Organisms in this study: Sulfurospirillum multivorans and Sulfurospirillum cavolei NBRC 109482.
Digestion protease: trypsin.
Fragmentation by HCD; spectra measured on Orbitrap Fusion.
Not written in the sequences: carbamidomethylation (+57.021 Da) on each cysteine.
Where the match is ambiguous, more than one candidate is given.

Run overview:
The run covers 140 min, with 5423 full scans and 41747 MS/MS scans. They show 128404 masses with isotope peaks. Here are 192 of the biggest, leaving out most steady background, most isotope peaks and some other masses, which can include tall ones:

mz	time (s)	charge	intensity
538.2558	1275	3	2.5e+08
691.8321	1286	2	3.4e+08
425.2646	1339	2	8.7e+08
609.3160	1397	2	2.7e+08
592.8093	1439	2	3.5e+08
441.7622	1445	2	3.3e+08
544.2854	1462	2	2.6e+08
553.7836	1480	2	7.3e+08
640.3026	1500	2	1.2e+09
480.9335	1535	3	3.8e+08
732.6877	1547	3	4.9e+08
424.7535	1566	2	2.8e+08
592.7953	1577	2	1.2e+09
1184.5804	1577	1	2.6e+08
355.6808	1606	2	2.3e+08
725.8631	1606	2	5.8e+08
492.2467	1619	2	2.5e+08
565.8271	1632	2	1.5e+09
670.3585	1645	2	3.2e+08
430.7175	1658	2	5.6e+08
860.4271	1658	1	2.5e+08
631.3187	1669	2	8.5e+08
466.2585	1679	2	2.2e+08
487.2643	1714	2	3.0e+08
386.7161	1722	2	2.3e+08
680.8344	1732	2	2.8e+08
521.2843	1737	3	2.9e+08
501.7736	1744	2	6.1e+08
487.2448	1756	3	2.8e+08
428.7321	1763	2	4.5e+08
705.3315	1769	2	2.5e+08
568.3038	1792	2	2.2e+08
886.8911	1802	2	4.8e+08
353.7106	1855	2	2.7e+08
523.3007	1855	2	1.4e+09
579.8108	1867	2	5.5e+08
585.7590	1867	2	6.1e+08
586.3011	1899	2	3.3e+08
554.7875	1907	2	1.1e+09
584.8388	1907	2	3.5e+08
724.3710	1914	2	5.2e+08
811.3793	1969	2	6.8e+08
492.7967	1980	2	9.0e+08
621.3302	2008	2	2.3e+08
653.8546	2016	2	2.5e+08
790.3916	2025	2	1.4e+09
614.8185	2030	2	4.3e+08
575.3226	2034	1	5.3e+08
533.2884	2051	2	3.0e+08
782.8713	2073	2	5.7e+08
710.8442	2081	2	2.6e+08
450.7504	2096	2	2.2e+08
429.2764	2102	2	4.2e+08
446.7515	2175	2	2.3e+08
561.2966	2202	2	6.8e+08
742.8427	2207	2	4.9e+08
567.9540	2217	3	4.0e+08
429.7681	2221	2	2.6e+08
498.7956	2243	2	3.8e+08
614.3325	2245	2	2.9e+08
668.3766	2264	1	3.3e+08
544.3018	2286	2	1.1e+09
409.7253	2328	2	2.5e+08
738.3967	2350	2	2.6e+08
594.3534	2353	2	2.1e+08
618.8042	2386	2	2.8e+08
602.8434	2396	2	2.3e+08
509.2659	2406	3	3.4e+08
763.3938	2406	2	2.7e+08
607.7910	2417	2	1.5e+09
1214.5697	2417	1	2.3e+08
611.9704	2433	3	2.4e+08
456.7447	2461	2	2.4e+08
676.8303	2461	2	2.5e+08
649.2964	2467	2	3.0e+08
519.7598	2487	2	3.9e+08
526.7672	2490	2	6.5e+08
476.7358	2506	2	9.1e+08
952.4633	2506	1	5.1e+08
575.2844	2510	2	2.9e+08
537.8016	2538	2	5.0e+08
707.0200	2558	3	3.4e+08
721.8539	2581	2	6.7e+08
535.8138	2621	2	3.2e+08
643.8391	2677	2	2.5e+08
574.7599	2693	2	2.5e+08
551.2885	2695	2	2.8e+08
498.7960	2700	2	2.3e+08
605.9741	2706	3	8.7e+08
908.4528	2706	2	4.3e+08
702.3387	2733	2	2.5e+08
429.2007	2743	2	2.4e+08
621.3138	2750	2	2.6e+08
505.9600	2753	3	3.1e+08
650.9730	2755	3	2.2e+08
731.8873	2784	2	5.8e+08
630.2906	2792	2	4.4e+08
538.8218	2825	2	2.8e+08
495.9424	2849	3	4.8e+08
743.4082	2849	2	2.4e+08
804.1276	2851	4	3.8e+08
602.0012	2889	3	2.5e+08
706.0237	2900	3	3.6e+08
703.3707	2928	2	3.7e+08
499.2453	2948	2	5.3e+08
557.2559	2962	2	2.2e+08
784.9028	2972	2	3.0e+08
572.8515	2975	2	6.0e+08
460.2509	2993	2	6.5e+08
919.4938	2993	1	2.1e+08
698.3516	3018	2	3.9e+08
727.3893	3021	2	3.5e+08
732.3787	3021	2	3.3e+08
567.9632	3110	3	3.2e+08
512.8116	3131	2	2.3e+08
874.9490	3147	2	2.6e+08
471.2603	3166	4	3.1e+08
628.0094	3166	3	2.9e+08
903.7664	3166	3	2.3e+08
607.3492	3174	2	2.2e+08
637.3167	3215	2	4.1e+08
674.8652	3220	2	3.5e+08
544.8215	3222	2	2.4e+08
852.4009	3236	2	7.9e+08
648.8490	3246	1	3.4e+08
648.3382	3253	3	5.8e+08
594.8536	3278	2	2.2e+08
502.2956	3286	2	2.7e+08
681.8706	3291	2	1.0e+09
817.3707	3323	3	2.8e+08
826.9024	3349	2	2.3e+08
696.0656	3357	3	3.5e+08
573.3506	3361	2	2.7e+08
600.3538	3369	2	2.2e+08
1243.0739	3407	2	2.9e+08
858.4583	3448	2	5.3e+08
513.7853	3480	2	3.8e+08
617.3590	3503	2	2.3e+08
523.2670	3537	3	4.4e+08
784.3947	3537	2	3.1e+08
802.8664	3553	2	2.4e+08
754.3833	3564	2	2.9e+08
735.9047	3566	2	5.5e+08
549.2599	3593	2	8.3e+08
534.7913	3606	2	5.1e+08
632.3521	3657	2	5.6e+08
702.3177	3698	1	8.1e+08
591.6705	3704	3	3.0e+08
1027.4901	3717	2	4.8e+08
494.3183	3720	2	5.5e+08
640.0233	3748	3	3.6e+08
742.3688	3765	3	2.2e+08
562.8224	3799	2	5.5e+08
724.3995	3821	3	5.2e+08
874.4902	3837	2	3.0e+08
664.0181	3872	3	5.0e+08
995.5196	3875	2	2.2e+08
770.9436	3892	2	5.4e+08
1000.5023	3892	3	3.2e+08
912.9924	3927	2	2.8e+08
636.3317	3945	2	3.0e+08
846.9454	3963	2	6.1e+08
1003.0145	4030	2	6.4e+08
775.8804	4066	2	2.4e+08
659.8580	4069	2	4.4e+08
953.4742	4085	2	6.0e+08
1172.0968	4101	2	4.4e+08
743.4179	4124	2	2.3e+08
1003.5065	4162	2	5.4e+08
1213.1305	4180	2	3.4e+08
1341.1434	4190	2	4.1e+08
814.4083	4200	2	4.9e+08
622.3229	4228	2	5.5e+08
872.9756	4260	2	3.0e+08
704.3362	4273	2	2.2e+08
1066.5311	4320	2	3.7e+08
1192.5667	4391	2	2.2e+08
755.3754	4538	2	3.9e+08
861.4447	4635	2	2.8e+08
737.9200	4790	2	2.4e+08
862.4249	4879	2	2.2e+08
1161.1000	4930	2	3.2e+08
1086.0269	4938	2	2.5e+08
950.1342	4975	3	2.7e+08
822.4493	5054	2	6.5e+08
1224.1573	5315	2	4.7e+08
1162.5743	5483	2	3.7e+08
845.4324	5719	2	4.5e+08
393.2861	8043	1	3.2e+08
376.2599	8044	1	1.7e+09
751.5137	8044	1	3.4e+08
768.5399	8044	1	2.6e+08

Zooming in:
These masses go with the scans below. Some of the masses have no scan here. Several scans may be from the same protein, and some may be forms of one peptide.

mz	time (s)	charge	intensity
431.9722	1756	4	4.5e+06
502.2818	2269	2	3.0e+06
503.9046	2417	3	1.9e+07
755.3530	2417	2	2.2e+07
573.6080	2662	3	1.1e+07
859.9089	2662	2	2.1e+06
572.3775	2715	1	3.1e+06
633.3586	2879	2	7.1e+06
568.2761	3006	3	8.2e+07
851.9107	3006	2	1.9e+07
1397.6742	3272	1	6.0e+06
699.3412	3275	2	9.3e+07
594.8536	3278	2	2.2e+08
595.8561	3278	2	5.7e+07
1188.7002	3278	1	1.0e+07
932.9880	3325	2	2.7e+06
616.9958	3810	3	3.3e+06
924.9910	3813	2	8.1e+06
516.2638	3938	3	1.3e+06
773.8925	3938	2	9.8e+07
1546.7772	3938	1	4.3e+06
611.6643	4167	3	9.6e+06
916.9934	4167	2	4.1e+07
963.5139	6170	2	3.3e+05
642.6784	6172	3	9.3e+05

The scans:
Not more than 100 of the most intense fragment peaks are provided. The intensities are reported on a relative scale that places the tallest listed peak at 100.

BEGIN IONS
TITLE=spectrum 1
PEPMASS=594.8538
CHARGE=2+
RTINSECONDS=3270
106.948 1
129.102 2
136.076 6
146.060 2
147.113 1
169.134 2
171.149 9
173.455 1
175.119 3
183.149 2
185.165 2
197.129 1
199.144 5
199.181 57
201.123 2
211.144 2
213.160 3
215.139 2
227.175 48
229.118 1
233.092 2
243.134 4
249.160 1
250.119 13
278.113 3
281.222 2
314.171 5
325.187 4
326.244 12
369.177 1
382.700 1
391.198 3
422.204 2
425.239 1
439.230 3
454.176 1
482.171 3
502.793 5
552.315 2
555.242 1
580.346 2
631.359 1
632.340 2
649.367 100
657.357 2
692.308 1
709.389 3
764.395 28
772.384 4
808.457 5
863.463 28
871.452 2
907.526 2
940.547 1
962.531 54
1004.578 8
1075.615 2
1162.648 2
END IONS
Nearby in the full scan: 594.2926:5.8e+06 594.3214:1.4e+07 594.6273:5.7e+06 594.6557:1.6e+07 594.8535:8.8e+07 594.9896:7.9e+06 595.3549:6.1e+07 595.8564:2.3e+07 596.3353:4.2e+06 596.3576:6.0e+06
Possible identities: {"LIVVDPIYTR": "99%"}
From: Formate dehydrogenase, catalytic subunit alpha FdhA (fdhA3, A0AA86AQU3)
Assigned peaks: y(1) 175.119, y(3) 439.230, y(4) 552.315, y(5) 649.367, y(5)++ 325.187, y(6) 764.395, y(6)++ 382.700, y(7) 863.463, y(8) 962.531, y(9) 1075.615, b(2) 227.175, b(3) 326.244, y(3)-NH3 422.204, y(5)-H2O 631.359, y(5)-NH3 632.340, a(2) 199.181, int(VV-CO) 171.149, int(PI-CO) 183.149, int(IV-CO) 185.165, int(VV) 199.144, int(PI) 211.144, int(IV) 213.160, int(VVD) 314.171, int(VDPI) 425.239, immonium Y 136.076

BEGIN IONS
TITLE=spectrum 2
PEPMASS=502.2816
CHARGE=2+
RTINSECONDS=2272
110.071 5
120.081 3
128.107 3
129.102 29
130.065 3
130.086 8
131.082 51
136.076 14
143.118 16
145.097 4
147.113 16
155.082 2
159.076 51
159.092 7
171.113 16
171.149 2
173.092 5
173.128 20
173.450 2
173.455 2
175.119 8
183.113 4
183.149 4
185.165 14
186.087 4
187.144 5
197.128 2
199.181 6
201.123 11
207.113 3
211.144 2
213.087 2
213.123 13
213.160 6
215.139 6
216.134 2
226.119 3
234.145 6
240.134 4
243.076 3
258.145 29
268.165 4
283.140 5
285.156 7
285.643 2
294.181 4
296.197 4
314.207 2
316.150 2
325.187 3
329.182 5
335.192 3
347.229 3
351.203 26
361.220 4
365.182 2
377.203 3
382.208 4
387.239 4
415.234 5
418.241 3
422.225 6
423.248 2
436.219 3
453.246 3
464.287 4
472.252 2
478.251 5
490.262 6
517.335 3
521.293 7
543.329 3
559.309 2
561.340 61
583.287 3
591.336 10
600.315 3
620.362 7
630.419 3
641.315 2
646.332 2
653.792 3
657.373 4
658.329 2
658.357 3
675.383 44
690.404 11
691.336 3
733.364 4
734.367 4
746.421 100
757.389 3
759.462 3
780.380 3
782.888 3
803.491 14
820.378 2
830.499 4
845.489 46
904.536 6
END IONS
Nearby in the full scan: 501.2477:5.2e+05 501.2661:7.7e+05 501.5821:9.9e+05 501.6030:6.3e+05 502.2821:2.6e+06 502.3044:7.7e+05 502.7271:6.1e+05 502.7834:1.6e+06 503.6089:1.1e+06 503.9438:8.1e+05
Possible identities: {"SAVANPIGFK": "99%"}
From: Formate dehydrogenase, catalytic subunit alpha FdhA (fdhA3, A0AA86AQU3)
Assigned peaks: y(1) 147.113, y(2) 294.181, y(3) 351.203, y(4) 464.287, y(5) 561.340, y(6) 675.383, y(7) 746.421, y(8) 845.489, y(8)++ 423.248, b(2) 159.076, b(3) 258.145, b(4) 329.182, y(1)-H2O 129.102, y(1)-NH3 130.086, y(6)-NH3 658.357, b(3)-H2O 240.134, a(2) 131.082, int(AV-CO) 143.118, int(AV) 171.113, int(PI-CO) 183.149, int(AN) 186.087, int(PI) 211.144, int(PIG) 268.165, int(ANP) 283.140, int(VAN) 285.156, int(NPI) 325.187, int(VANP) 382.208, int(PIGF) 415.234, immonium F 120.081

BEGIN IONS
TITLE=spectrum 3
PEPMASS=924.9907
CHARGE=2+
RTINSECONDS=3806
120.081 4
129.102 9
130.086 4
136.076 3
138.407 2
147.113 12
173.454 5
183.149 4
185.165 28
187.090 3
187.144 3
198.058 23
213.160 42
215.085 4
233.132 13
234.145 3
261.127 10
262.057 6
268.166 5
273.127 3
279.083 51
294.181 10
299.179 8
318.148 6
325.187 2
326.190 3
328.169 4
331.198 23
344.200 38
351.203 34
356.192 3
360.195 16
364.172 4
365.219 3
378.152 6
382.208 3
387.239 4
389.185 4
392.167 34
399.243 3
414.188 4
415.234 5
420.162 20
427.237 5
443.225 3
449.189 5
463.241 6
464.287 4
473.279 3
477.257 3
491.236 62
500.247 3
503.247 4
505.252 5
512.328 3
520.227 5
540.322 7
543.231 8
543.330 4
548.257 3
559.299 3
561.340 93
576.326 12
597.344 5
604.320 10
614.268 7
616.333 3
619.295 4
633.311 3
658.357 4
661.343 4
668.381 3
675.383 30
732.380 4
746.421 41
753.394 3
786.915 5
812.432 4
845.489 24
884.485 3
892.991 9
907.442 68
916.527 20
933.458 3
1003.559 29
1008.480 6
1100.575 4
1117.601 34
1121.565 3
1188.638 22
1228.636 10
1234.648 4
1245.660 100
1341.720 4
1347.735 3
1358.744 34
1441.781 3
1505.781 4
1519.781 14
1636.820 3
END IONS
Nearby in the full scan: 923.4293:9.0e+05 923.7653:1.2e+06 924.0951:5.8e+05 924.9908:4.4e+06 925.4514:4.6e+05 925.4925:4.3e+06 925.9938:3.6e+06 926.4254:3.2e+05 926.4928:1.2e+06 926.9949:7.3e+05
Against scan 2, the neutral mass is about 845.42 Da heavier. Shared peaks include that scan's y(1), y(2), y(3), y(4), y(5), y(6), y(7) and y(8).
Possible identities: {"VIMM[+15.9949]IGANSAVANPIGFK": "99%"}
From: Formate dehydrogenase, catalytic subunit alpha FdhA (fdhA3, A0AA86AQU3)
Assigned peaks: y(1) 147.113, y(2) 294.181, y(3) 351.203, y(4) 464.287, y(5) 561.340, y(6) 675.383, y(7) 746.421, y(8) 845.489, y(9) 916.527, y(10) 1003.559, y(11) 1117.601, y(11)++ 559.299, y(12) 1188.638, y(13) 1245.660, y(14) 1358.744, y(15) 1505.781, y(15)++ 753.394, y(16) 1636.820, b(2) 213.160, b(3) 344.200, b(4) 491.236, b(5) 604.320, b(6) 661.343, b(7) 732.380, b(9) 933.458, y(1)-H2O 129.102, y(1)-NH3 130.086, y(6)-NH3 658.357, y(11)-NH3 1100.575, y(13)-NH3 1228.636, y(14)-NH3 1341.720, y(15)-CH4SO 1441.781, b(3)-H2O 326.190, b(4)-CH4SO 427.237, b(5)-CH4SO 540.322, b(6)-CH4SO 597.344, b(7)-CH4SO 668.381, a(2) 185.165, a(4) 463.241, a(5) 576.326, precursor-CH4SO++ 892.991, int(M[+15.9949]I-CO) 233.132, int(M[+15.9949]I) 261.127, int(PIG) 268.166, int(MM[+15.9949]) 279.083, int(M[+15.9949]IG) 318.148, int(NPI) 325.187, int(IGAN) 356.192, int(VANP) 382.208, int(M[+15.9949]IGA) 389.185, int(IMM[+15.9949]) 392.167, int(PIGF) 415.234, int(MM[+15.9949]IG) 449.189, int(IMM[+15.9949]I) 505.252, immonium F 120.081

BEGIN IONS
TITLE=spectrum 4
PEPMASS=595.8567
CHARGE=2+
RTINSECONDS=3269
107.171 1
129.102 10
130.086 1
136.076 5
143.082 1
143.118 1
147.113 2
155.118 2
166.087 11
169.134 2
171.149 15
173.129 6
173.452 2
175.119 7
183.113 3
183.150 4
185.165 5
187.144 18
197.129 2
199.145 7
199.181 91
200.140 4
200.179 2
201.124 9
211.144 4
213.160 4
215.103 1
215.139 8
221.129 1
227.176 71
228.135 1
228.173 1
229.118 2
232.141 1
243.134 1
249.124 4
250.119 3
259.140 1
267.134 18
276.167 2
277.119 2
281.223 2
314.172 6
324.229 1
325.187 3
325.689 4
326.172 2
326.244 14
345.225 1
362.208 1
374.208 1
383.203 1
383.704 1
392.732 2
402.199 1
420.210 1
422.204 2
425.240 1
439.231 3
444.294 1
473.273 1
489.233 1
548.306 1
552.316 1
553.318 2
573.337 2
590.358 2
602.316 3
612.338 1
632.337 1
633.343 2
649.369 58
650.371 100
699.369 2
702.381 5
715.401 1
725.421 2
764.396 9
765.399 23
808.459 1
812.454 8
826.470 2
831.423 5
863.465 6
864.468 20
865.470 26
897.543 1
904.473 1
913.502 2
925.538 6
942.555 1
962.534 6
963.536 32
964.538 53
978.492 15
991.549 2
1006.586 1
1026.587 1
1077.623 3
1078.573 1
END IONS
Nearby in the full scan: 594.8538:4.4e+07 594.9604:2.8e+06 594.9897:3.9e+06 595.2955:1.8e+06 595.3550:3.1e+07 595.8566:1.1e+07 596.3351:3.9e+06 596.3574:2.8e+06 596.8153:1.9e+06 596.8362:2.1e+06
Possible identities: {"LIVVDPIYTR picked at isotope +2": "99%"}
From: Formate dehydrogenase, catalytic subunit alpha FdhA (fdhA3, A0AA86AQU3)
Assigned peaks: y(1) 175.119, y(2) 276.167, y(3) 439.231, y(4) 552.316, y(5) 649.369, y(5)++ 325.187, y(6) 764.396, y(7) 863.465, y(8) 962.534, b(2) 227.176, b(3) 326.244, y(2)-NH3 259.140, y(3)-NH3 422.204, y(5)-NH3 632.337, a(2) 199.181, int(VVD) 314.172, int(DPI) 326.172, int(PIY) 374.208, int(VDPI) 425.240, int(DPIY) 489.233, immonium Y 136.076, y(5)++ iso1 325.689, y(4) iso1 553.318, y(5)-NH3 iso1 633.343, y(5) iso1 650.371, y(6) iso1 765.399, y(7) iso1 864.468, y(7) iso2 865.470, y(8) iso1 963.536, y(8) iso2 964.538

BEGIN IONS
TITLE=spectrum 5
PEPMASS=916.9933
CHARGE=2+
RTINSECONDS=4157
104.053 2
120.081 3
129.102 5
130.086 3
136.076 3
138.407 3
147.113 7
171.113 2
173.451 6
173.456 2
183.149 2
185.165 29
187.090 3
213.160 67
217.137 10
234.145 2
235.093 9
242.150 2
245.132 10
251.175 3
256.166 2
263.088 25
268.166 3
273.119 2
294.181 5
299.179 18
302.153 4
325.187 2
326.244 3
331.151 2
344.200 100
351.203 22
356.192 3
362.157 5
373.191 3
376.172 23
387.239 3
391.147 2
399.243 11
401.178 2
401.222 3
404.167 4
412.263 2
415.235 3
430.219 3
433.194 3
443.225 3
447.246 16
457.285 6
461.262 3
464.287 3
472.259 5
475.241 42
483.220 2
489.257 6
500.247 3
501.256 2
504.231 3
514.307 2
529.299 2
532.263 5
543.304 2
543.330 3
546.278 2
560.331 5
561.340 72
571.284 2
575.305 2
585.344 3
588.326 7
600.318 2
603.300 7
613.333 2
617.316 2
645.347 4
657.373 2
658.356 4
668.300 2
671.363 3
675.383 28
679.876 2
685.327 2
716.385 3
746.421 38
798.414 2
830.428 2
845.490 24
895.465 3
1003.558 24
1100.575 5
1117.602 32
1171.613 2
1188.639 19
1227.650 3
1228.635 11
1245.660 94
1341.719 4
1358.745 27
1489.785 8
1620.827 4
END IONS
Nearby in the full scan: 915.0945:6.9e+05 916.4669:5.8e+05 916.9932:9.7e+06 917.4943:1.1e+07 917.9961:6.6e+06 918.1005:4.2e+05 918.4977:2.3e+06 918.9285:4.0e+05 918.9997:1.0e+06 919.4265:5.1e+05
Compared with scan 3, the neutral mass is about 15.99 Da lighter. The peaks in common include that scan's y(6), y(7), y(8), y(10), y(11), y(12), y(13) and y(14). Moved by the same mass: that scan's b(4) to 475.241, b(5) to 588.326, b(6) to 645.347, b(7) to 716.385, y(15) to 1489.785.
Possible identities: {"VIMMIGANSAVANPIGFK": "99%"}
From: Formate dehydrogenase, catalytic subunit alpha FdhA (fdhA3, A0AA86AQU3)
Assigned peaks: y(1) 147.113, y(2) 294.181, y(3) 351.203, y(4) 464.287, y(5) 561.340, y(6) 675.383, y(7) 746.421, y(8) 845.490, y(10) 1003.558, y(11) 1117.602, y(12) 1188.639, y(13) 1245.660, y(14) 1358.745, y(14)++ 679.876, y(15) 1489.785, y(16) 1620.827, b(2) 213.160, b(3) 344.200, b(4) 475.241, b(5) 588.326, b(6) 645.347, b(7) 716.385, b(8) 830.428, y(1)-H2O 129.102, y(1)-NH3 130.086, y(6)-NH3 658.356, y(11)-NH3 1100.575, y(12)-NH3 1171.613, y(13)-H2O 1227.650, y(13)-NH3 1228.635, y(14)-NH3 1341.719, y(14)-NH3++ 671.363, a(2) 185.165, a(4) 447.246, a(5) 560.331, int(IG) 171.113, int(IM-CO) 217.137, int(MM-CO) 235.093, int(IGA) 242.150, int(IM) 245.132, int(MM) 263.088, int(PIG) 268.166, int(ANS) 273.119, int(MIG) 302.153, int(NPI) 325.187, int(IGAN) 356.192, int(MIGA) 373.191, int(IMM) 376.172, int(PIGF) 415.235, int(MMIG) 433.194, int(IMMI) 489.257, immonium M 104.053, immonium F 120.081

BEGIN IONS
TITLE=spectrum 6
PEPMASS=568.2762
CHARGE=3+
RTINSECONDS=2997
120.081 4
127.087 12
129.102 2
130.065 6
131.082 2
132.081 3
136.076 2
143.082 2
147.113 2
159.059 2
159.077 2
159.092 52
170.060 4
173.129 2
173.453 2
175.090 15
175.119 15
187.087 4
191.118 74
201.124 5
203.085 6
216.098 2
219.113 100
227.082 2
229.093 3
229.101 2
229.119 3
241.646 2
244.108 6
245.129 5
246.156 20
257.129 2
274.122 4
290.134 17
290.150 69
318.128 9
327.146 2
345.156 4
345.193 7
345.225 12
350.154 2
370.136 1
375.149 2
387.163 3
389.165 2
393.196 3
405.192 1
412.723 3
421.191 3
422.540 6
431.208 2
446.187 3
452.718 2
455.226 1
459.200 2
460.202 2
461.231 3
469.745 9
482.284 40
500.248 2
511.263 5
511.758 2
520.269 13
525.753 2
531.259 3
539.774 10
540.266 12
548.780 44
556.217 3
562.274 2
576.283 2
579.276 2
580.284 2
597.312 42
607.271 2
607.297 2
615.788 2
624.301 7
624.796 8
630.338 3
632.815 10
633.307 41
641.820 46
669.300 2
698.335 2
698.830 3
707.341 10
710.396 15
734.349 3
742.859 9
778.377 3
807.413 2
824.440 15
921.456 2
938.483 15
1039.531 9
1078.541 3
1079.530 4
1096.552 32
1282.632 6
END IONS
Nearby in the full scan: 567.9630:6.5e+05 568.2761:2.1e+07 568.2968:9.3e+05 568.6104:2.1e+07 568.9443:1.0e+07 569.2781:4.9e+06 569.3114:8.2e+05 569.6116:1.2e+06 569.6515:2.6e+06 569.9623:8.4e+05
Possible identities: {"FAAMWGTNNIDHVAR": "99%"}
From: Formate dehydrogenase, catalytic subunit alpha FdhA (fdhA3, A0AA86AQU3)
Assigned peaks: y(1) 175.119, y(2) 246.156, y(3) 345.225, y(4) 482.284, y(4)++ 241.646, y(5) 597.312, y(6) 710.396, y(7) 824.440, y(7)++ 412.723, y(8) 938.483, y(8)++ 469.745, y(9) 1039.531, y(9)++ 520.269, y(10) 1096.552, y(10)++ 548.780, y(11) 1282.632, y(11)++ 641.820, y(12)++ 707.341, y(13)++ 742.859, y(14)++ 778.377, b(2) 219.113, b(3) 290.150, b(4) 421.191, b(5) 607.271, y(5)-NH3 580.284, y(7)-NH3 807.413, y(8)-NH3 921.456, y(8)-NH3++ 461.231, y(9)-H2O++ 511.263, y(9)-NH3++ 511.758, y(10)-H2O 1078.541, y(10)-NH3 1079.530, y(10)-H2O++ 539.774, y(10)-NH3++ 540.266, y(11)-H2O++ 632.815, y(11)-NH3++ 633.307, y(12)-H2O++ 698.335, y(12)-NH3++ 698.830, y(13)-NH3++ 734.349, a(2) 191.118, a(4) 393.196, a(5) 579.276, precursor-H2O+++ 562.274, int(GT-CO) 131.082, int(AA) 143.082, int(GT) 159.077, int(AM-CO) 175.090, int(ID-CO) 201.124, int(AM) 203.085, int(TN) 216.098, int(NN) 229.093, int(ID) 229.119, int(WG) 244.108, int(AAM) 274.122, int(MW-CO) 290.134, int(MW) 318.128, int(WGT-H2O) 327.146, int(WGT) 345.156, int(MWG) 375.149, int(GTNN) 387.163, int(AMW) 389.165, int(AMWG) 446.187, int(WGTN) 459.200, int(AAMW) 460.202, immonium F 120.081, immonium W 159.092

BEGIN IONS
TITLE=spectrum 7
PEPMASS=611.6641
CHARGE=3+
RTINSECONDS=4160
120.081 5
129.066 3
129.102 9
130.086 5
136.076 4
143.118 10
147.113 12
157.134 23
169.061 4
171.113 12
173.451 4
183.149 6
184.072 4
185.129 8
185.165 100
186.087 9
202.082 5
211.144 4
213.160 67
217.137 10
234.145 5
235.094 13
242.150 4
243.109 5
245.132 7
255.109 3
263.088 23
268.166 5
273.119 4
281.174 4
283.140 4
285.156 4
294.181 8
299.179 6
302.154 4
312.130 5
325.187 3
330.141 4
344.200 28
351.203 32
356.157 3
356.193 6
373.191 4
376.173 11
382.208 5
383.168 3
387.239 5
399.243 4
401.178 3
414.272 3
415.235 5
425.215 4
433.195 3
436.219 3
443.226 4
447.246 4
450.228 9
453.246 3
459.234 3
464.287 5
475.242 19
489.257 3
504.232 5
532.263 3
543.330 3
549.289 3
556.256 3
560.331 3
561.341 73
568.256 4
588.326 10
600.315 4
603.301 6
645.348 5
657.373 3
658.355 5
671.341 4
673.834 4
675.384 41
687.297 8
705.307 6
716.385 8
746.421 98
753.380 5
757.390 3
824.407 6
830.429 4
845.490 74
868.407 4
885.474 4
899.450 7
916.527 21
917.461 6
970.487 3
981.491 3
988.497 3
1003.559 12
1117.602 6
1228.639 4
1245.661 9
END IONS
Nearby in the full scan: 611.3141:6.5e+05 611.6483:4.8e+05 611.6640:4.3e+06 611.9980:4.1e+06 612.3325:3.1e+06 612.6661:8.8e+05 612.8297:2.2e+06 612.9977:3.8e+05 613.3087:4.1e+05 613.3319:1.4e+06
Same neutral mass as scan 5, in a different charge state and at about the same time. The peaks in common include that scan's y(4), y(5), y(6), y(7), y(8), y(10), y(11) and y(13).
Possible identities: {"VIMMIGANSAVANPIGFK": "99%"}
From: Formate dehydrogenase, catalytic subunit alpha FdhA (fdhA3, A0AA86AQU3)
Assigned peaks: y(1) 147.113, y(2) 294.181, y(3) 351.203, y(4) 464.287, y(5) 561.341, y(5)++ 281.174, y(6) 675.384, y(7) 746.421, y(8) 845.490, y(9) 916.527, y(10) 1003.559, y(11) 1117.602, y(13) 1245.661, b(2) 213.160, b(3) 344.200, b(4) 475.242, b(5) 588.326, b(6) 645.348, b(7) 716.385, b(8) 830.429, b(9) 917.461, b(10) 988.497, y(1)-H2O 129.102, y(1)-NH3 130.086, y(6)-NH3 658.355, y(13)-NH3 1228.639, b(9)-H2O 899.450, b(10)-H2O 970.487, a(2) 185.165, a(4) 447.246, a(5) 560.331, int(GA) 129.066, int(IG-CO) 143.118, int(IG) 171.113, int(PI-CO) 183.149, int(NS-H2O) 184.072, int(AN) 186.087, int(NS) 202.082, int(PI) 211.144, int(IM-CO) 217.137, int(MM-CO) 235.094, int(IGA) 242.150, int(GAN) 243.109, int(IM) 245.132, int(ANS-H2O) 255.109, int(MM) 263.088, int(PIG) 268.166, int(ANS) 273.119, int(ANP) 283.140, int(VAN) 285.156, int(MIG) 302.154, int(NPI) 325.187, int(GANS) 330.141, int(IGAN) 356.193, int(MIGA) 373.191, int(IMM) 376.173, int(VANP) 382.208, int(PIGF) 415.235, int(MMIG) 433.195, int(IMMI) 489.257, immonium F 120.081

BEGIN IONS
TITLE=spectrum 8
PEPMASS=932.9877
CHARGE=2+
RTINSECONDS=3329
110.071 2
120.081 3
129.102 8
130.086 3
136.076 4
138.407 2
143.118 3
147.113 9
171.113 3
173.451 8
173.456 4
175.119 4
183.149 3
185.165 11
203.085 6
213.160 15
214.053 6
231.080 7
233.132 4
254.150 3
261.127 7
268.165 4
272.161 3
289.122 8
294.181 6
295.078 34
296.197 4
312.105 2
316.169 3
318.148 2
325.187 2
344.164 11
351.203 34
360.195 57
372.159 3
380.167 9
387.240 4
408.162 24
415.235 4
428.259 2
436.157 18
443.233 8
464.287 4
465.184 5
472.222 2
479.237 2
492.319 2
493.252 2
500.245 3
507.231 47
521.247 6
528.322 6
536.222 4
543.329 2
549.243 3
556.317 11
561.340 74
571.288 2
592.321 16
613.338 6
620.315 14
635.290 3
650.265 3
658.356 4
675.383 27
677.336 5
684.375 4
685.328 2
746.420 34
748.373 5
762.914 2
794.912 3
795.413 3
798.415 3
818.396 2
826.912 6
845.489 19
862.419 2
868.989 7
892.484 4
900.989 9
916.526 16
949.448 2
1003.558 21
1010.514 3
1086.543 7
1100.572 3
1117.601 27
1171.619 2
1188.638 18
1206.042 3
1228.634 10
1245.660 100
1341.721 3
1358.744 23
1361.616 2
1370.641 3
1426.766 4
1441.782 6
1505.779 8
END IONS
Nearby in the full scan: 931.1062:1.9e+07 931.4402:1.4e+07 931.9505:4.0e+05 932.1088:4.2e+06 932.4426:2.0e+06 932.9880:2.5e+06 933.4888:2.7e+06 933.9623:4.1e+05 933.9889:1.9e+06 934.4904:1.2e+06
Against scan 3, the neutral mass is about 15.99 Da heavier. The peaks in common include scan 3's y(8), y(9), y(10), y(11), y(12), y(13), y(14) and y(15). Moved by the same mass: scan 3's b(3) to 360.195, b(4) to 507.231, b(5) to 620.315, b(6) to 677.336, b(7) to 748.373.
Possible identities: {"VIM[+15.9949]M[+15.9949]IGANSAVANPIGFK": "99%"}
From: Formate dehydrogenase, catalytic subunit alpha FdhA (fdhA3, A0AA86AQU3)
Assigned peaks: y(1) 147.113, y(2) 294.181, y(3) 351.203, y(4) 464.287, y(5) 561.340, y(6) 675.383, y(7) 746.420, y(8) 845.489, y(9) 916.526, y(10) 1003.558, y(11) 1117.601, y(12) 1188.638, y(13) 1245.660, y(14) 1358.744, y(15) 1505.779, y(16)++ 826.912, b(2) 213.160, b(3) 360.195, b(4) 507.231, b(5) 620.315, b(6) 677.336, b(7) 748.373, b(8) 862.419, b(9) 949.448, y(1)-H2O 129.102, y(1)-NH3 130.086, y(6)-NH3 658.356, y(11)-NH3 1100.572, y(12)-NH3 1171.619, y(13)-NH3 1228.634, y(14)-NH3 1341.721, y(15)-CH4SO 1441.782, y(16)-CH4SO++ 794.912, y(16)-NH3++ 818.396, b(3)-CH4SO 296.197, b(4)-CH4SO 443.233, b(5)-CH4SO 556.317, b(6)-CH4SO 613.338, b(7)-CH4SO 684.375, b(8)-CH4SO 798.415, a(2) 185.165, a(4) 479.237, a(5) 592.321, precursor-CH4SO++ 900.989, int(IG-CO) 143.118, int(IG) 171.113, int(IM[+15.9949]-CO) 233.132, int(IM[+15.9949]) 261.127, int(PIG) 268.165, int(M[+15.9949]M[+15.9949]) 295.078, int(M[+15.9949]IG) 318.148, int(NPI) 325.187, int(IM[+15.9949]M[+15.9949]) 408.162, int(PIGF) 415.235, int(M[+15.9949]M[+15.9949]IG) 465.184, int(IM[+15.9949]M[+15.9949]I) 521.247, immonium F 120.081, y(16)-CH4SO++ iso1 795.413

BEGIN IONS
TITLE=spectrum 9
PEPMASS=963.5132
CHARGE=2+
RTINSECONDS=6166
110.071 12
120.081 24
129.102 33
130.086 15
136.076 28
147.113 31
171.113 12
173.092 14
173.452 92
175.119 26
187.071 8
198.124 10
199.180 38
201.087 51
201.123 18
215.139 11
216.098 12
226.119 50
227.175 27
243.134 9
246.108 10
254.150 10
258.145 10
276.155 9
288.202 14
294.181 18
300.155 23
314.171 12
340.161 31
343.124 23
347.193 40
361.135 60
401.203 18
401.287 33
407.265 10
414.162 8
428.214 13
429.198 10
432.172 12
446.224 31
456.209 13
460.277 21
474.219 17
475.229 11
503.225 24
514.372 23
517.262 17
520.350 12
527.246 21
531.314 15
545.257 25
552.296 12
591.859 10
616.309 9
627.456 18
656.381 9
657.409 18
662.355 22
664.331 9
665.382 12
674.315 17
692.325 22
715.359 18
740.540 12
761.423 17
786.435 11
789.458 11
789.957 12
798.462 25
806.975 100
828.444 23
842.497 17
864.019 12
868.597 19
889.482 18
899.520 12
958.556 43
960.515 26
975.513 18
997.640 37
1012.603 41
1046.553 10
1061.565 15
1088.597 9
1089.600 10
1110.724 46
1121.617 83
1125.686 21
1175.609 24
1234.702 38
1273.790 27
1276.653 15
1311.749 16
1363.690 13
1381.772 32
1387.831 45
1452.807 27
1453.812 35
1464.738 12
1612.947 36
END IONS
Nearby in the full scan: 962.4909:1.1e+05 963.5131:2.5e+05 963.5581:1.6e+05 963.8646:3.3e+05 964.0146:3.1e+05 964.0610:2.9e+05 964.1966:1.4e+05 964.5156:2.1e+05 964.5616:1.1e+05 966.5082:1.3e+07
Possible identities: {"SGTDIAFIYGMLHIIFK": "99%"}
From: Formate dehydrogenase, catalytic subunit alpha FdhA (fdhA3, A0AA86AQU3)
Assigned peaks: y(1) 147.113, y(2) 294.181, y(3) 407.265, y(4) 520.350, y(5) 657.409, y(8) 958.556, y(9) 1121.617, y(10) 1234.702, y(11) 1381.772, y(12) 1452.807, b(3) 246.108, b(4) 361.135, b(5) 474.219, b(6) 545.257, b(7) 692.325, y(1)-H2O 129.102, y(1)-NH3 130.086, b(4)-H2O 343.124, b(5)-H2O 456.209, b(6)-H2O 527.246, b(7)-H2O 674.315, a(5) 446.224, a(6) 517.262, a(7) 664.331, int(DIA) 300.155, int(TDIA) 401.203, immonium H 110.071, immonium F 120.081, immonium Y 136.076, y(12) iso1 1453.812
Probably mixed in: LISSDKVVGIIGELTSTNTAQVMAIAEK, charge 3, m/z 963.53; its peaks: b(2) 227.175, y(2) 276.155, y(3) 347.193, y(4) 460.277, y(5) 531.314, y(6) 662.355, y(7) 761.423, b(8) 842.497, y(8) 889.482, b(9) 899.520, y(9) 960.515, b(10) 1012.603, y(10) 1061.565, b(11) 1125.686, y(11) 1175.609, y(12) 1276.653, b(13) 1311.749, y(13) 1363.690, y(14) 1464.738

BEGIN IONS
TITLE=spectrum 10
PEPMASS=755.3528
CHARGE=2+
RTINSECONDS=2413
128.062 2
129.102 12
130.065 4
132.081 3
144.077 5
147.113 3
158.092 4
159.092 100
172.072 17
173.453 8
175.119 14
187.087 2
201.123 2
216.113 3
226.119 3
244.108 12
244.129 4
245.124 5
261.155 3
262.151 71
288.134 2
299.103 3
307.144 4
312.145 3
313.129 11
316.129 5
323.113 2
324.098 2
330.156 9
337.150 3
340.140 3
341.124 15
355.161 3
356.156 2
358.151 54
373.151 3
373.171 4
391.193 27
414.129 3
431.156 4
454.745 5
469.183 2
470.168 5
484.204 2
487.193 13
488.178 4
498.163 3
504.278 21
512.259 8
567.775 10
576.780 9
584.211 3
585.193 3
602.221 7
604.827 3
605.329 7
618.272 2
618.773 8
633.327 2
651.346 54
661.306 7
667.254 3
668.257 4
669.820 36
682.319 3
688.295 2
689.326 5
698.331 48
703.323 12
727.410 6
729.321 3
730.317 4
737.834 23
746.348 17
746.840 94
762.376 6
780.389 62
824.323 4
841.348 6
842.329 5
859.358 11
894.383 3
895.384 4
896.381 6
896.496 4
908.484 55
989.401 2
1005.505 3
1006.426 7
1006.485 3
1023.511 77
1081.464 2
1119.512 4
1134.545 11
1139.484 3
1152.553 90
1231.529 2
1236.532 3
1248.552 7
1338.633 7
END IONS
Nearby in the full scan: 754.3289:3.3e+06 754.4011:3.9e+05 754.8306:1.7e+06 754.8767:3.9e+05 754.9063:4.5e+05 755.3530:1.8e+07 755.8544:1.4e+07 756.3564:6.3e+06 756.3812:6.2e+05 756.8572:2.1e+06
Possible identities: {"NGWEDKEFIESR": "99%"}
From: Formate dehydrogenase, catalytic subunit alpha FdhA (fdhA3, A0AA86AQU3)
Assigned peaks: y(1) 175.119, y(2) 262.151, y(3) 391.193, y(4) 504.278, y(5) 651.346, y(6) 780.389, y(7) 908.484, y(7)++ 454.745, y(8) 1023.511, y(8)++ 512.259, y(9) 1152.553, y(9)++ 576.780, y(10) 1338.633, y(10)++ 669.820, y(11)++ 698.331, b(2) 172.072, b(3) 358.151, b(4) 487.193, b(5) 602.221, b(6) 730.317, b(7) 859.358, b(8) 1006.426, b(9) 1119.512, b(10) 1248.552, y(1)-NH3 158.092, y(2)-NH3 245.124, y(6)-H2O 762.376, y(8)-H2O 1005.505, y(8)-NH3 1006.485, y(9)-H2O 1134.545, y(9)-H2O++ 567.775, y(10)-NH3++ 661.306, y(11)-H2O++ 689.326, b(3)-H2O 340.140, b(3)-NH3 341.124, b(4)-H2O 469.183, b(4)-NH3 470.168, b(5)-H2O 584.211, b(5)-NH3 585.193, b(7)-H2O 841.348, b(7)-NH3 842.329, b(8)-NH3 989.401, b(10)-NH3 1231.529, a(2) 144.077, a(3) 330.156, precursor-H2O++ 746.348, precursor-NH3++ 746.840, int(GW-CO) 216.113, int(GW) 244.108, int(DK) 244.129, int(WE-CO) 288.134, int(WE) 316.129, int(EDK-H2O) 355.161, int(GWE) 373.151, int(EDK) 373.171, int(WED) 431.156, int(GWED) 488.178, immonium W 159.092

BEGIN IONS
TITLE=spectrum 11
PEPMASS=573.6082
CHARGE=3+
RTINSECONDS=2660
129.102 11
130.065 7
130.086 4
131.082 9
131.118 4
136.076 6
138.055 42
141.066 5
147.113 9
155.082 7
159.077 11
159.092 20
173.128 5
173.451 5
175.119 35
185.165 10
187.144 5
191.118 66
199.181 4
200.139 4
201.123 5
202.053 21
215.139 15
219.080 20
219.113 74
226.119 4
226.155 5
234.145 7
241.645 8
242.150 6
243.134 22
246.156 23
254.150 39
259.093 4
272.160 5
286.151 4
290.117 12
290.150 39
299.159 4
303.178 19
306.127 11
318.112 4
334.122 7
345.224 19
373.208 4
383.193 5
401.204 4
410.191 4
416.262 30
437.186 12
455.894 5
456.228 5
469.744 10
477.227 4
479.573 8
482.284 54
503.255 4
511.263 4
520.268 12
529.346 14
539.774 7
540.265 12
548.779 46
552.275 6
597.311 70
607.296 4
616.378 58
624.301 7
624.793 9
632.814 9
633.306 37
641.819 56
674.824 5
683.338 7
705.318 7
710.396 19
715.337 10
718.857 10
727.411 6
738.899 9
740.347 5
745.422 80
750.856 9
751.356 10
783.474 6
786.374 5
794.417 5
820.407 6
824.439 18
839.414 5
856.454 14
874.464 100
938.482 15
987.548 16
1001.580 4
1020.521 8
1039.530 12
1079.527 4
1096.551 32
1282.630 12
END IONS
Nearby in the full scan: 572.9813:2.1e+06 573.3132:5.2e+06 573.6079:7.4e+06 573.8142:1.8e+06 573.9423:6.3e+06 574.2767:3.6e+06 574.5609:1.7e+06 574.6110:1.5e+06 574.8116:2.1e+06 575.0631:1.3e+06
Against scan 6, this peptide measures about 16.00 Da heavier. The peaks in common include scan 6's y(8), y(8)++, y(9), y(9)++, y(10), y(10)++, y(11) and y(11)++. Shifted by that mass, divided by the ion's charge: that scan's b(4) to 437.186, y(12)++ to 715.337, y(13)++ to 750.856, y(14)++ to 786.374.
Possible identities: {"FAAM[+15.9949]WGTNNIDHVAR": "99%"}
From: Formate dehydrogenase, catalytic subunit alpha FdhA (fdhA3, A0AA86AQU3)
Assigned peaks: y(1) 175.119, y(2) 246.156, y(3) 345.224, y(4) 482.284, y(4)++ 241.645, y(5) 597.311, y(5)++ 299.159, y(6) 710.396, y(7) 824.439, y(8) 938.482, y(8)++ 469.744, y(9) 1039.530, y(9)++ 520.268, y(10) 1096.551, y(10)++ 548.779, y(11) 1282.630, y(11)++ 641.819, y(12)++ 715.337, y(12)+++ 477.227, y(13)++ 750.856, y(14)++ 786.374, b(2) 219.113, b(3) 290.150, b(4) 437.186, y(9)-H2O++ 511.263, y(10)-NH3 1079.527, y(10)-H2O++ 539.774, y(10)-NH3++ 540.265, y(11)-H2O++ 632.814, y(11)-NH3++ 633.306, y(12)-CH4SO++ 683.338, y(13)-CH4SO++ 718.857, a(2) 191.118, precursor-CH4SO+++ 552.275, int(GT-CO) 131.082, int(GT-H2O) 141.066, int(GT) 159.077, int(AM[+15.9949]) 219.080, int(AAM[+15.9949]) 290.117, int(M[+15.9949]W-CO) 306.127, int(M[+15.9949]W) 334.122, immonium W 159.092, y(13)++ iso1 751.356

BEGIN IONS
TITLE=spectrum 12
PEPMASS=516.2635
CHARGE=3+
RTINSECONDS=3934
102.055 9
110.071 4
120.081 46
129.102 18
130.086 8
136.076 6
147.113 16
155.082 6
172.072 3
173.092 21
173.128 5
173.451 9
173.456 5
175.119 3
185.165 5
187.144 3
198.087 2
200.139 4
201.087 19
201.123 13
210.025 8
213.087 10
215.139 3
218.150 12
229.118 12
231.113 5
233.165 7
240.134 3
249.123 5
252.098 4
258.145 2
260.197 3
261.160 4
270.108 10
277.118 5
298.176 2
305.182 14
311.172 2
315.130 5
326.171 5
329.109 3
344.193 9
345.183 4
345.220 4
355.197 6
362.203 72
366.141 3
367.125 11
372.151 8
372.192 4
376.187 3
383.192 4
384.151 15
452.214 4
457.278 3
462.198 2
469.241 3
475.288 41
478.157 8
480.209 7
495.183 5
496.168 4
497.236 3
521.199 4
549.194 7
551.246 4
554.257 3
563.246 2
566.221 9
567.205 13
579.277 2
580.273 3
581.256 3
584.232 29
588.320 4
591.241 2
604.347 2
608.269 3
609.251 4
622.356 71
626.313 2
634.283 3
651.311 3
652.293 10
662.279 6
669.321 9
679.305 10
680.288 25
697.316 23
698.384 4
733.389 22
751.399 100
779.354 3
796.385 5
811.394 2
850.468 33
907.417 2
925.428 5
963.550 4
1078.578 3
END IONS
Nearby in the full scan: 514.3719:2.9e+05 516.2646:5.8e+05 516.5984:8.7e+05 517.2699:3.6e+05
Possible identities: {"AENGPDIVEFLGSAK": "99%"}
From: Formate dehydrogenase, catalytic subunit alpha FdhA (fdhA3, A0AA86AQU3)
Assigned peaks: y(1) 147.113, y(2) 218.150, y(3) 305.182, y(4) 362.203, y(5) 475.288, y(6) 622.356, y(7) 751.399, y(8) 850.468, y(9) 963.550, y(10) 1078.578, y(11)++ 588.320, b(2) 201.087, b(3) 315.130, b(4) 372.151, b(6) 584.232, b(7) 697.316, b(8) 796.385, b(9) 925.428, y(1)-H2O 129.102, y(1)-NH3 130.086, y(2)-H2O 200.139, y(2)-NH3 201.123, y(4)-H2O 344.193, y(5)-H2O 457.278, y(6)-H2O 604.347, y(7)-H2O 733.389, b(6)-H2O 566.221, b(6)-NH3 567.205, b(7)-H2O 679.305, b(7)-NH3 680.288, b(8)-NH3 779.354, b(9)-H2O 907.417, a(2) 173.092, a(7) 669.321, int(GP) 155.082, int(NG) 172.072, int(PD) 213.087, int(DI) 229.118, int(FL-CO) 233.165, int(LGS-H2O) 240.134, int(EF-CO) 249.123, int(LGS) 258.145, int(FL) 261.160, int(GPD) 270.108, int(EF) 277.118, int(PDI) 326.171, int(VEF) 376.187, int(GPDI) 383.192, int(NGPD) 384.151, immonium E 102.055, immonium F 120.081

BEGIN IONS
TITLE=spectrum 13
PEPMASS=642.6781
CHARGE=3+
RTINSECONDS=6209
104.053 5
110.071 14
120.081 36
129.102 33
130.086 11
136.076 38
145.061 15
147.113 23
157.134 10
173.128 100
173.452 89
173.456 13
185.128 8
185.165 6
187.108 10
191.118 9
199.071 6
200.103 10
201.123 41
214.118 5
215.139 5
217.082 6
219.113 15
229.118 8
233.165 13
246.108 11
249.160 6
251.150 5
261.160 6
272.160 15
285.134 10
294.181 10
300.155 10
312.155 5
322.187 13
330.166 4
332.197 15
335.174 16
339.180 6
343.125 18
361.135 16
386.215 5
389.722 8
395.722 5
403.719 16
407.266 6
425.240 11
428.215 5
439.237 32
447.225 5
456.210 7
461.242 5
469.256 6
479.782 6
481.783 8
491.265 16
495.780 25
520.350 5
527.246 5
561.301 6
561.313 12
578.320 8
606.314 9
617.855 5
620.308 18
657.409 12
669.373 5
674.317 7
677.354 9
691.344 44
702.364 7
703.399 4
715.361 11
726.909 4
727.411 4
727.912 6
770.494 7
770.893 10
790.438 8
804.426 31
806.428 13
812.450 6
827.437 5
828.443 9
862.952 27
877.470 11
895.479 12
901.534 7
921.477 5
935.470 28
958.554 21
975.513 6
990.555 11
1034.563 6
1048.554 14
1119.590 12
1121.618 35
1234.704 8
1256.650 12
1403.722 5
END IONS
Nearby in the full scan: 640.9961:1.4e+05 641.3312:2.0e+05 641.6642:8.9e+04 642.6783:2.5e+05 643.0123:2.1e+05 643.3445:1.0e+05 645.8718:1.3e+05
The same neutral mass as scan 9, in a different charge state. The peaks in common include that scan's y(1), y(2), y(3), y(4), y(5), y(8), y(9) and y(10).
Possible identities: {"SGTDIAFIYGMLHIIFK": "99%"}
From: Formate dehydrogenase, catalytic subunit alpha FdhA (fdhA3, A0AA86AQU3)
Assigned peaks: y(1) 147.113, y(2) 294.181, y(3) 407.266, y(4) 520.350, y(5) 657.409, y(6) 770.494, y(7) 901.534, y(8) 958.554, y(8)++ 479.782, y(9) 1121.618, y(9)++ 561.313, y(10) 1234.704, y(10)++ 617.855, y(12)++ 726.909, b(2) 145.061, b(3) 246.108, b(4) 361.135, y(1)-H2O 129.102, y(1)-NH3 130.086, b(4)-H2O 343.125, b(5)-H2O 456.210, b(6)-H2O 527.246, b(7)-H2O 674.317, int(DIA) 300.155, int(TDI-H2O) 312.155, int(TDI) 330.166, int(IAF) 332.197, int(DIAF) 447.225, immonium M 104.053, immonium H 110.071, immonium F 120.081, immonium Y 136.076, y(12)++ iso1 727.411, y(12)++ iso2 727.912
Probably mixed in: SIALHFHALMIAEGVGMK, charge 3, m/z 642.34; its peaks: b(2) 201.123, b(3) 272.160, y(3) 335.174, y(5) 491.265, y(6) 620.308, b(6) 669.373, y(7) 691.344, y(8) 804.426, b(7) 806.428, b(8) 877.470, y(9) 935.470, b(9) 990.555, y(10) 1048.554, y(11) 1119.590, y(12) 1256.650, y(13) 1403.722

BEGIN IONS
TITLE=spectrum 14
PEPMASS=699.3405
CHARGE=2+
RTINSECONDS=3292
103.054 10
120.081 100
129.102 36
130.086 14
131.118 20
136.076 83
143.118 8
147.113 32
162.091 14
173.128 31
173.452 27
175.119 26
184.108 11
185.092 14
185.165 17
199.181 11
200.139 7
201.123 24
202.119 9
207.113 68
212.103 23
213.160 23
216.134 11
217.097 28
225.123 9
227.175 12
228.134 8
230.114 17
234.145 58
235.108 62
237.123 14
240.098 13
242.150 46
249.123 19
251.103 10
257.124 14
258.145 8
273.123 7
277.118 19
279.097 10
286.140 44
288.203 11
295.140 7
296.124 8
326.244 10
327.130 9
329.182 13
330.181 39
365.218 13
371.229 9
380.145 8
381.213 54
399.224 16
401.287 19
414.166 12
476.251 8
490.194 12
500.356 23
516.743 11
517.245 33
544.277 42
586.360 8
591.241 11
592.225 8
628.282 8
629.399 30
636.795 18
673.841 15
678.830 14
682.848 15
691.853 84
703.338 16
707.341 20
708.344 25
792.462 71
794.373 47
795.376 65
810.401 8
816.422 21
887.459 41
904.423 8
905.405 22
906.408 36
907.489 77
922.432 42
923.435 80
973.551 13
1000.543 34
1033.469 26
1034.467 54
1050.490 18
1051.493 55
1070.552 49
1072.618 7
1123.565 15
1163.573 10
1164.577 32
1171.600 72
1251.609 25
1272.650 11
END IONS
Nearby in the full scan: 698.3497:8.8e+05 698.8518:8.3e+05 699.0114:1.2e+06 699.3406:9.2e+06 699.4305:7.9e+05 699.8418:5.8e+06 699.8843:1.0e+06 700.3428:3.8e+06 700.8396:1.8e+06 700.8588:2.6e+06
Possible identities: {"FSLQQSYYFSK": "99%"}
From: Formate dehydrogenase, catalytic subunit alpha FdhA (fdhA3, A0AA86AQU3)
Assigned peaks: y(1) 147.113, y(2) 234.145, y(3) 381.213, y(4) 544.277, y(5) 707.341, y(6) 794.373, y(7) 922.432, y(8) 1050.490, y(9) 1163.573, b(2) 235.108, b(4) 476.251, y(1)-H2O 129.102, y(1)-NH3 130.086, y(2)-H2O 216.134, y(7)-H2O 904.423, y(7)-NH3 905.405, y(8)-NH3 1033.469, y(8)-H2O++ 516.743, b(2)-H2O 217.097, b(3)-H2O 330.181, a(2) 207.113, int(SLQ) 329.182, int(SYY) 414.166, immonium F 120.081, immonium Y 136.076

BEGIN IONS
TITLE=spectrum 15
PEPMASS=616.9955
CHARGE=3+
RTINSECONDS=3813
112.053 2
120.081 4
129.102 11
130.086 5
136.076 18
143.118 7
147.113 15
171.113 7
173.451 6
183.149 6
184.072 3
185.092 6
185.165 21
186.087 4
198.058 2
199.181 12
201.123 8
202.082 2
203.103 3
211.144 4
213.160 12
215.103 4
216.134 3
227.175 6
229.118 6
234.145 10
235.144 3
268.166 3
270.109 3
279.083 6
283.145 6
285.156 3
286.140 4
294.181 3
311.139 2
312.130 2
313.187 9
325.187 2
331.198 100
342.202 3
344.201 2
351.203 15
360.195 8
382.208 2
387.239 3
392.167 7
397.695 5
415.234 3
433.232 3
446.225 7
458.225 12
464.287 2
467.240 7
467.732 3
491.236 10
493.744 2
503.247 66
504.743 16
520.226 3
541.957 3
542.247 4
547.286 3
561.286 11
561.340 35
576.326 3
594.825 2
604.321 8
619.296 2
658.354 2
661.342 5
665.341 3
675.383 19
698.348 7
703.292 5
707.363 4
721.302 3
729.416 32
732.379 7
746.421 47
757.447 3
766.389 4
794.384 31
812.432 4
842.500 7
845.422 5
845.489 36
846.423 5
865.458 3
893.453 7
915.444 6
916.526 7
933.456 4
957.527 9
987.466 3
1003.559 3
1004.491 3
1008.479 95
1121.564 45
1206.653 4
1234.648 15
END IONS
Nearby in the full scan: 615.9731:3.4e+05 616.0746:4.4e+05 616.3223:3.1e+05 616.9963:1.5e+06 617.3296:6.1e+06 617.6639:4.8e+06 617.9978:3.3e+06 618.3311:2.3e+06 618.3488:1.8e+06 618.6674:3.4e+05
The same neutral mass as scan 3, at another charge and at about the same time. A modification may sit on another residue here, which would move the fragments between the two sites. Shared peaks include scan 3's y(3), y(4), y(5), y(6), y(7), y(8), y(9) and y(10).
Possible identities: {"VIM[+15.9949]MIGANSAVANPIGFK": "50%", "VIMM[+15.9949]IGANSAVANPIGFK": "50%"}
Too few site-determining ions to place the modification firmly.
From: Formate dehydrogenase, catalytic subunit alpha FdhA (fdhA3, A0AA86AQU3)
Assigned peaks (first sequence): y(1) 147.113, y(2) 294.181, y(3) 351.203, y(4) 464.287, y(5) 561.340, y(6) 675.383, y(7) 746.421, y(8) 845.489, y(9) 916.526, y(10) 1003.559, y(12)++ 594.825, b(2) 213.160, b(3) 360.195, b(4) 491.236, b(5) 604.321, b(6) 661.342, b(7) 732.379, b(8) 846.423, b(9) 933.456, b(10) 1004.491, y(1)-H2O 129.102, y(1)-NH3 130.086, y(6)-NH3 658.354, b(9)-H2O 915.444, b(10)-NH3 987.466, a(2) 185.165, a(5) 576.326, int(PIG) 268.166, int(VAN) 285.156, int(NPI) 325.187, int(VANP) 382.208, int(IM[+15.9949]M) 392.167, int(PIGF) 415.234, immonium F 120.081

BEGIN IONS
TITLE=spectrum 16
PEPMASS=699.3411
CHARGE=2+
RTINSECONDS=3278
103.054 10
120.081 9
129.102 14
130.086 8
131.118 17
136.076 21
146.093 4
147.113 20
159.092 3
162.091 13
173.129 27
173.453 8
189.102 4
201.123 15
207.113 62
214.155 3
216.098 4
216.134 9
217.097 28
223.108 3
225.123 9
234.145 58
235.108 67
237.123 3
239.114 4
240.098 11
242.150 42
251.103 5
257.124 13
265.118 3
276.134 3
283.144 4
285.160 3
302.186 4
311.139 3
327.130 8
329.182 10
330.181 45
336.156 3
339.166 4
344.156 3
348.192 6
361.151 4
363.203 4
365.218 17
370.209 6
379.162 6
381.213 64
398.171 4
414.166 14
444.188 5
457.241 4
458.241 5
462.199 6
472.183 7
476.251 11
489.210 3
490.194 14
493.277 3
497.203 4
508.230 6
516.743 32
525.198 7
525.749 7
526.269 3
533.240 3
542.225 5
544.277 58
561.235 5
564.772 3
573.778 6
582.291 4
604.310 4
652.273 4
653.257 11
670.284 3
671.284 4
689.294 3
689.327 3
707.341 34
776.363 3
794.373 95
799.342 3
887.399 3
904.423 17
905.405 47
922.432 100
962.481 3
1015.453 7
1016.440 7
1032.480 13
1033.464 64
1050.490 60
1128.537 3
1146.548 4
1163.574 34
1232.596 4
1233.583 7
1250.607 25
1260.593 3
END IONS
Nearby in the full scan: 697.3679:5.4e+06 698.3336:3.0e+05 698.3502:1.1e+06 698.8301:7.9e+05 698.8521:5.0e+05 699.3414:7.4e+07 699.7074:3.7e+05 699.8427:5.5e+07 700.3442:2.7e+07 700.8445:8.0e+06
The same precursor as scan 14 and at about the same time. Shared peaks include that scan's y(2), y(3), y(4), y(5), y(6), y(7), y(8) and y(9).
Possible identities: {"FSLQQSYYFSK": "99%"}
From: Formate dehydrogenase, catalytic subunit alpha FdhA (fdhA3, A0AA86AQU3)
Assigned peaks: y(1) 147.113, y(2) 234.145, y(3) 381.213, y(4) 544.277, y(5) 707.341, y(6) 794.373, y(7) 922.432, y(8) 1050.490, y(8)++ 525.749, y(9) 1163.574, y(9)++ 582.291, y(10) 1250.607, b(2) 235.108, b(3) 348.192, b(4) 476.251, b(5) 604.310, y(1)-H2O 129.102, y(1)-NH3 130.086, y(2)-H2O 216.134, y(3)-H2O 363.203, y(4)-H2O 526.269, y(5)-H2O 689.327, y(6)-H2O 776.363, y(7)-H2O 904.423, y(7)-NH3 905.405, y(8)-H2O 1032.480, y(8)-NH3 1033.464, y(8)-H2O++ 516.743, y(9)-NH3++ 573.778, y(10)-H2O 1232.596, y(10)-NH3 1233.583, b(2)-H2O 217.097, b(3)-H2O 330.181, b(4)-H2O 458.241, a(2) 207.113, int(SL-CO) 173.129, int(SL) 201.123, int(LQ-CO) 214.155, int(QS) 216.098, int(SY-CO) 223.108, int(LQ) 242.150, int(SY) 251.103, int(QQ) 257.124, int(YF-CO) 283.144, int(YF) 311.139, int(SLQ) 329.182, int(QQS) 344.156, int(QSY-H2O) 361.151, int(LQQ) 370.209, int(QSY) 379.162, int(YFS) 398.171, int(SYY) 414.166, int(SLQQ) 457.241, int(QSYY) 542.225, int(SYYF) 561.235, immonium F 120.081, immonium Y 136.076

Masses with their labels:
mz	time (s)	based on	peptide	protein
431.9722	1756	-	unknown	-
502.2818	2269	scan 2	SAVANPIGFK	fdhA3
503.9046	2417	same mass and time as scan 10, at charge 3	NGWEDKEFIESR	fdhA3
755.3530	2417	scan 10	NGWEDKEFIESR	fdhA3
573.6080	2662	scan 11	FAAM[+15.9949]WGTNNIDHVAR	fdhA3
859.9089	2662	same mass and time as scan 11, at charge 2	FAAM[+15.9949]WGTNNIDHVAR	fdhA3
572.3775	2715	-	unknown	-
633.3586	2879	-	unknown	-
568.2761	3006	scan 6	FAAMWGTNNIDHVAR	fdhA3
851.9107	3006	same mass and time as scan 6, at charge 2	FAAMWGTNNIDHVAR	fdhA3
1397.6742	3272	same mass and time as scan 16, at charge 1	FSLQQSYYFSK	fdhA3
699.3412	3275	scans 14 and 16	FSLQQSYYFSK	fdhA3
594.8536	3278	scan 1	LIVVDPIYTR	fdhA3
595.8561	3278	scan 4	LIVVDPIYTR picked at isotope +2	fdhA3
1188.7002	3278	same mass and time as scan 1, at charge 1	LIVVDPIYTR	fdhA3
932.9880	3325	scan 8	VIM[+15.9949]M[+15.9949]IGANSAVANPIGFK	fdhA3
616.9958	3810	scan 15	VIM[+15.9949]MIGANSAVANPIGFK (site uncertain)	fdhA3
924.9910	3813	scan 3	VIMM[+15.9949]IGANSAVANPIGFK	fdhA3
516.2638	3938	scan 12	AENGPDIVEFLGSAK	fdhA3
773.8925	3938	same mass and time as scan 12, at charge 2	AENGPDIVEFLGSAK	fdhA3
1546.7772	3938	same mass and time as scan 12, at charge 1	AENGPDIVEFLGSAK	fdhA3
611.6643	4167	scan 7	VIMMIGANSAVANPIGFK	fdhA3
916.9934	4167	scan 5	VIMMIGANSAVANPIGFK	fdhA3
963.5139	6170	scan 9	SGTDIAFIYGMLHIIFK	fdhA3
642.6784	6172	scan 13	SGTDIAFIYGMLHIIFK	fdhA3

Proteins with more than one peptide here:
- Scans 1, 2, 3, 4, 5, 6, 7, 8, 9, 10, 11, 12, 13, 14, 15 and 16: 8 peptides of Formate dehydrogenase, catalytic subunit alpha FdhA (fdhA3, A0AA86AQU3). These scans cover residues 145-185, 216-233, 246-255 and 268-296 of its 945 residues.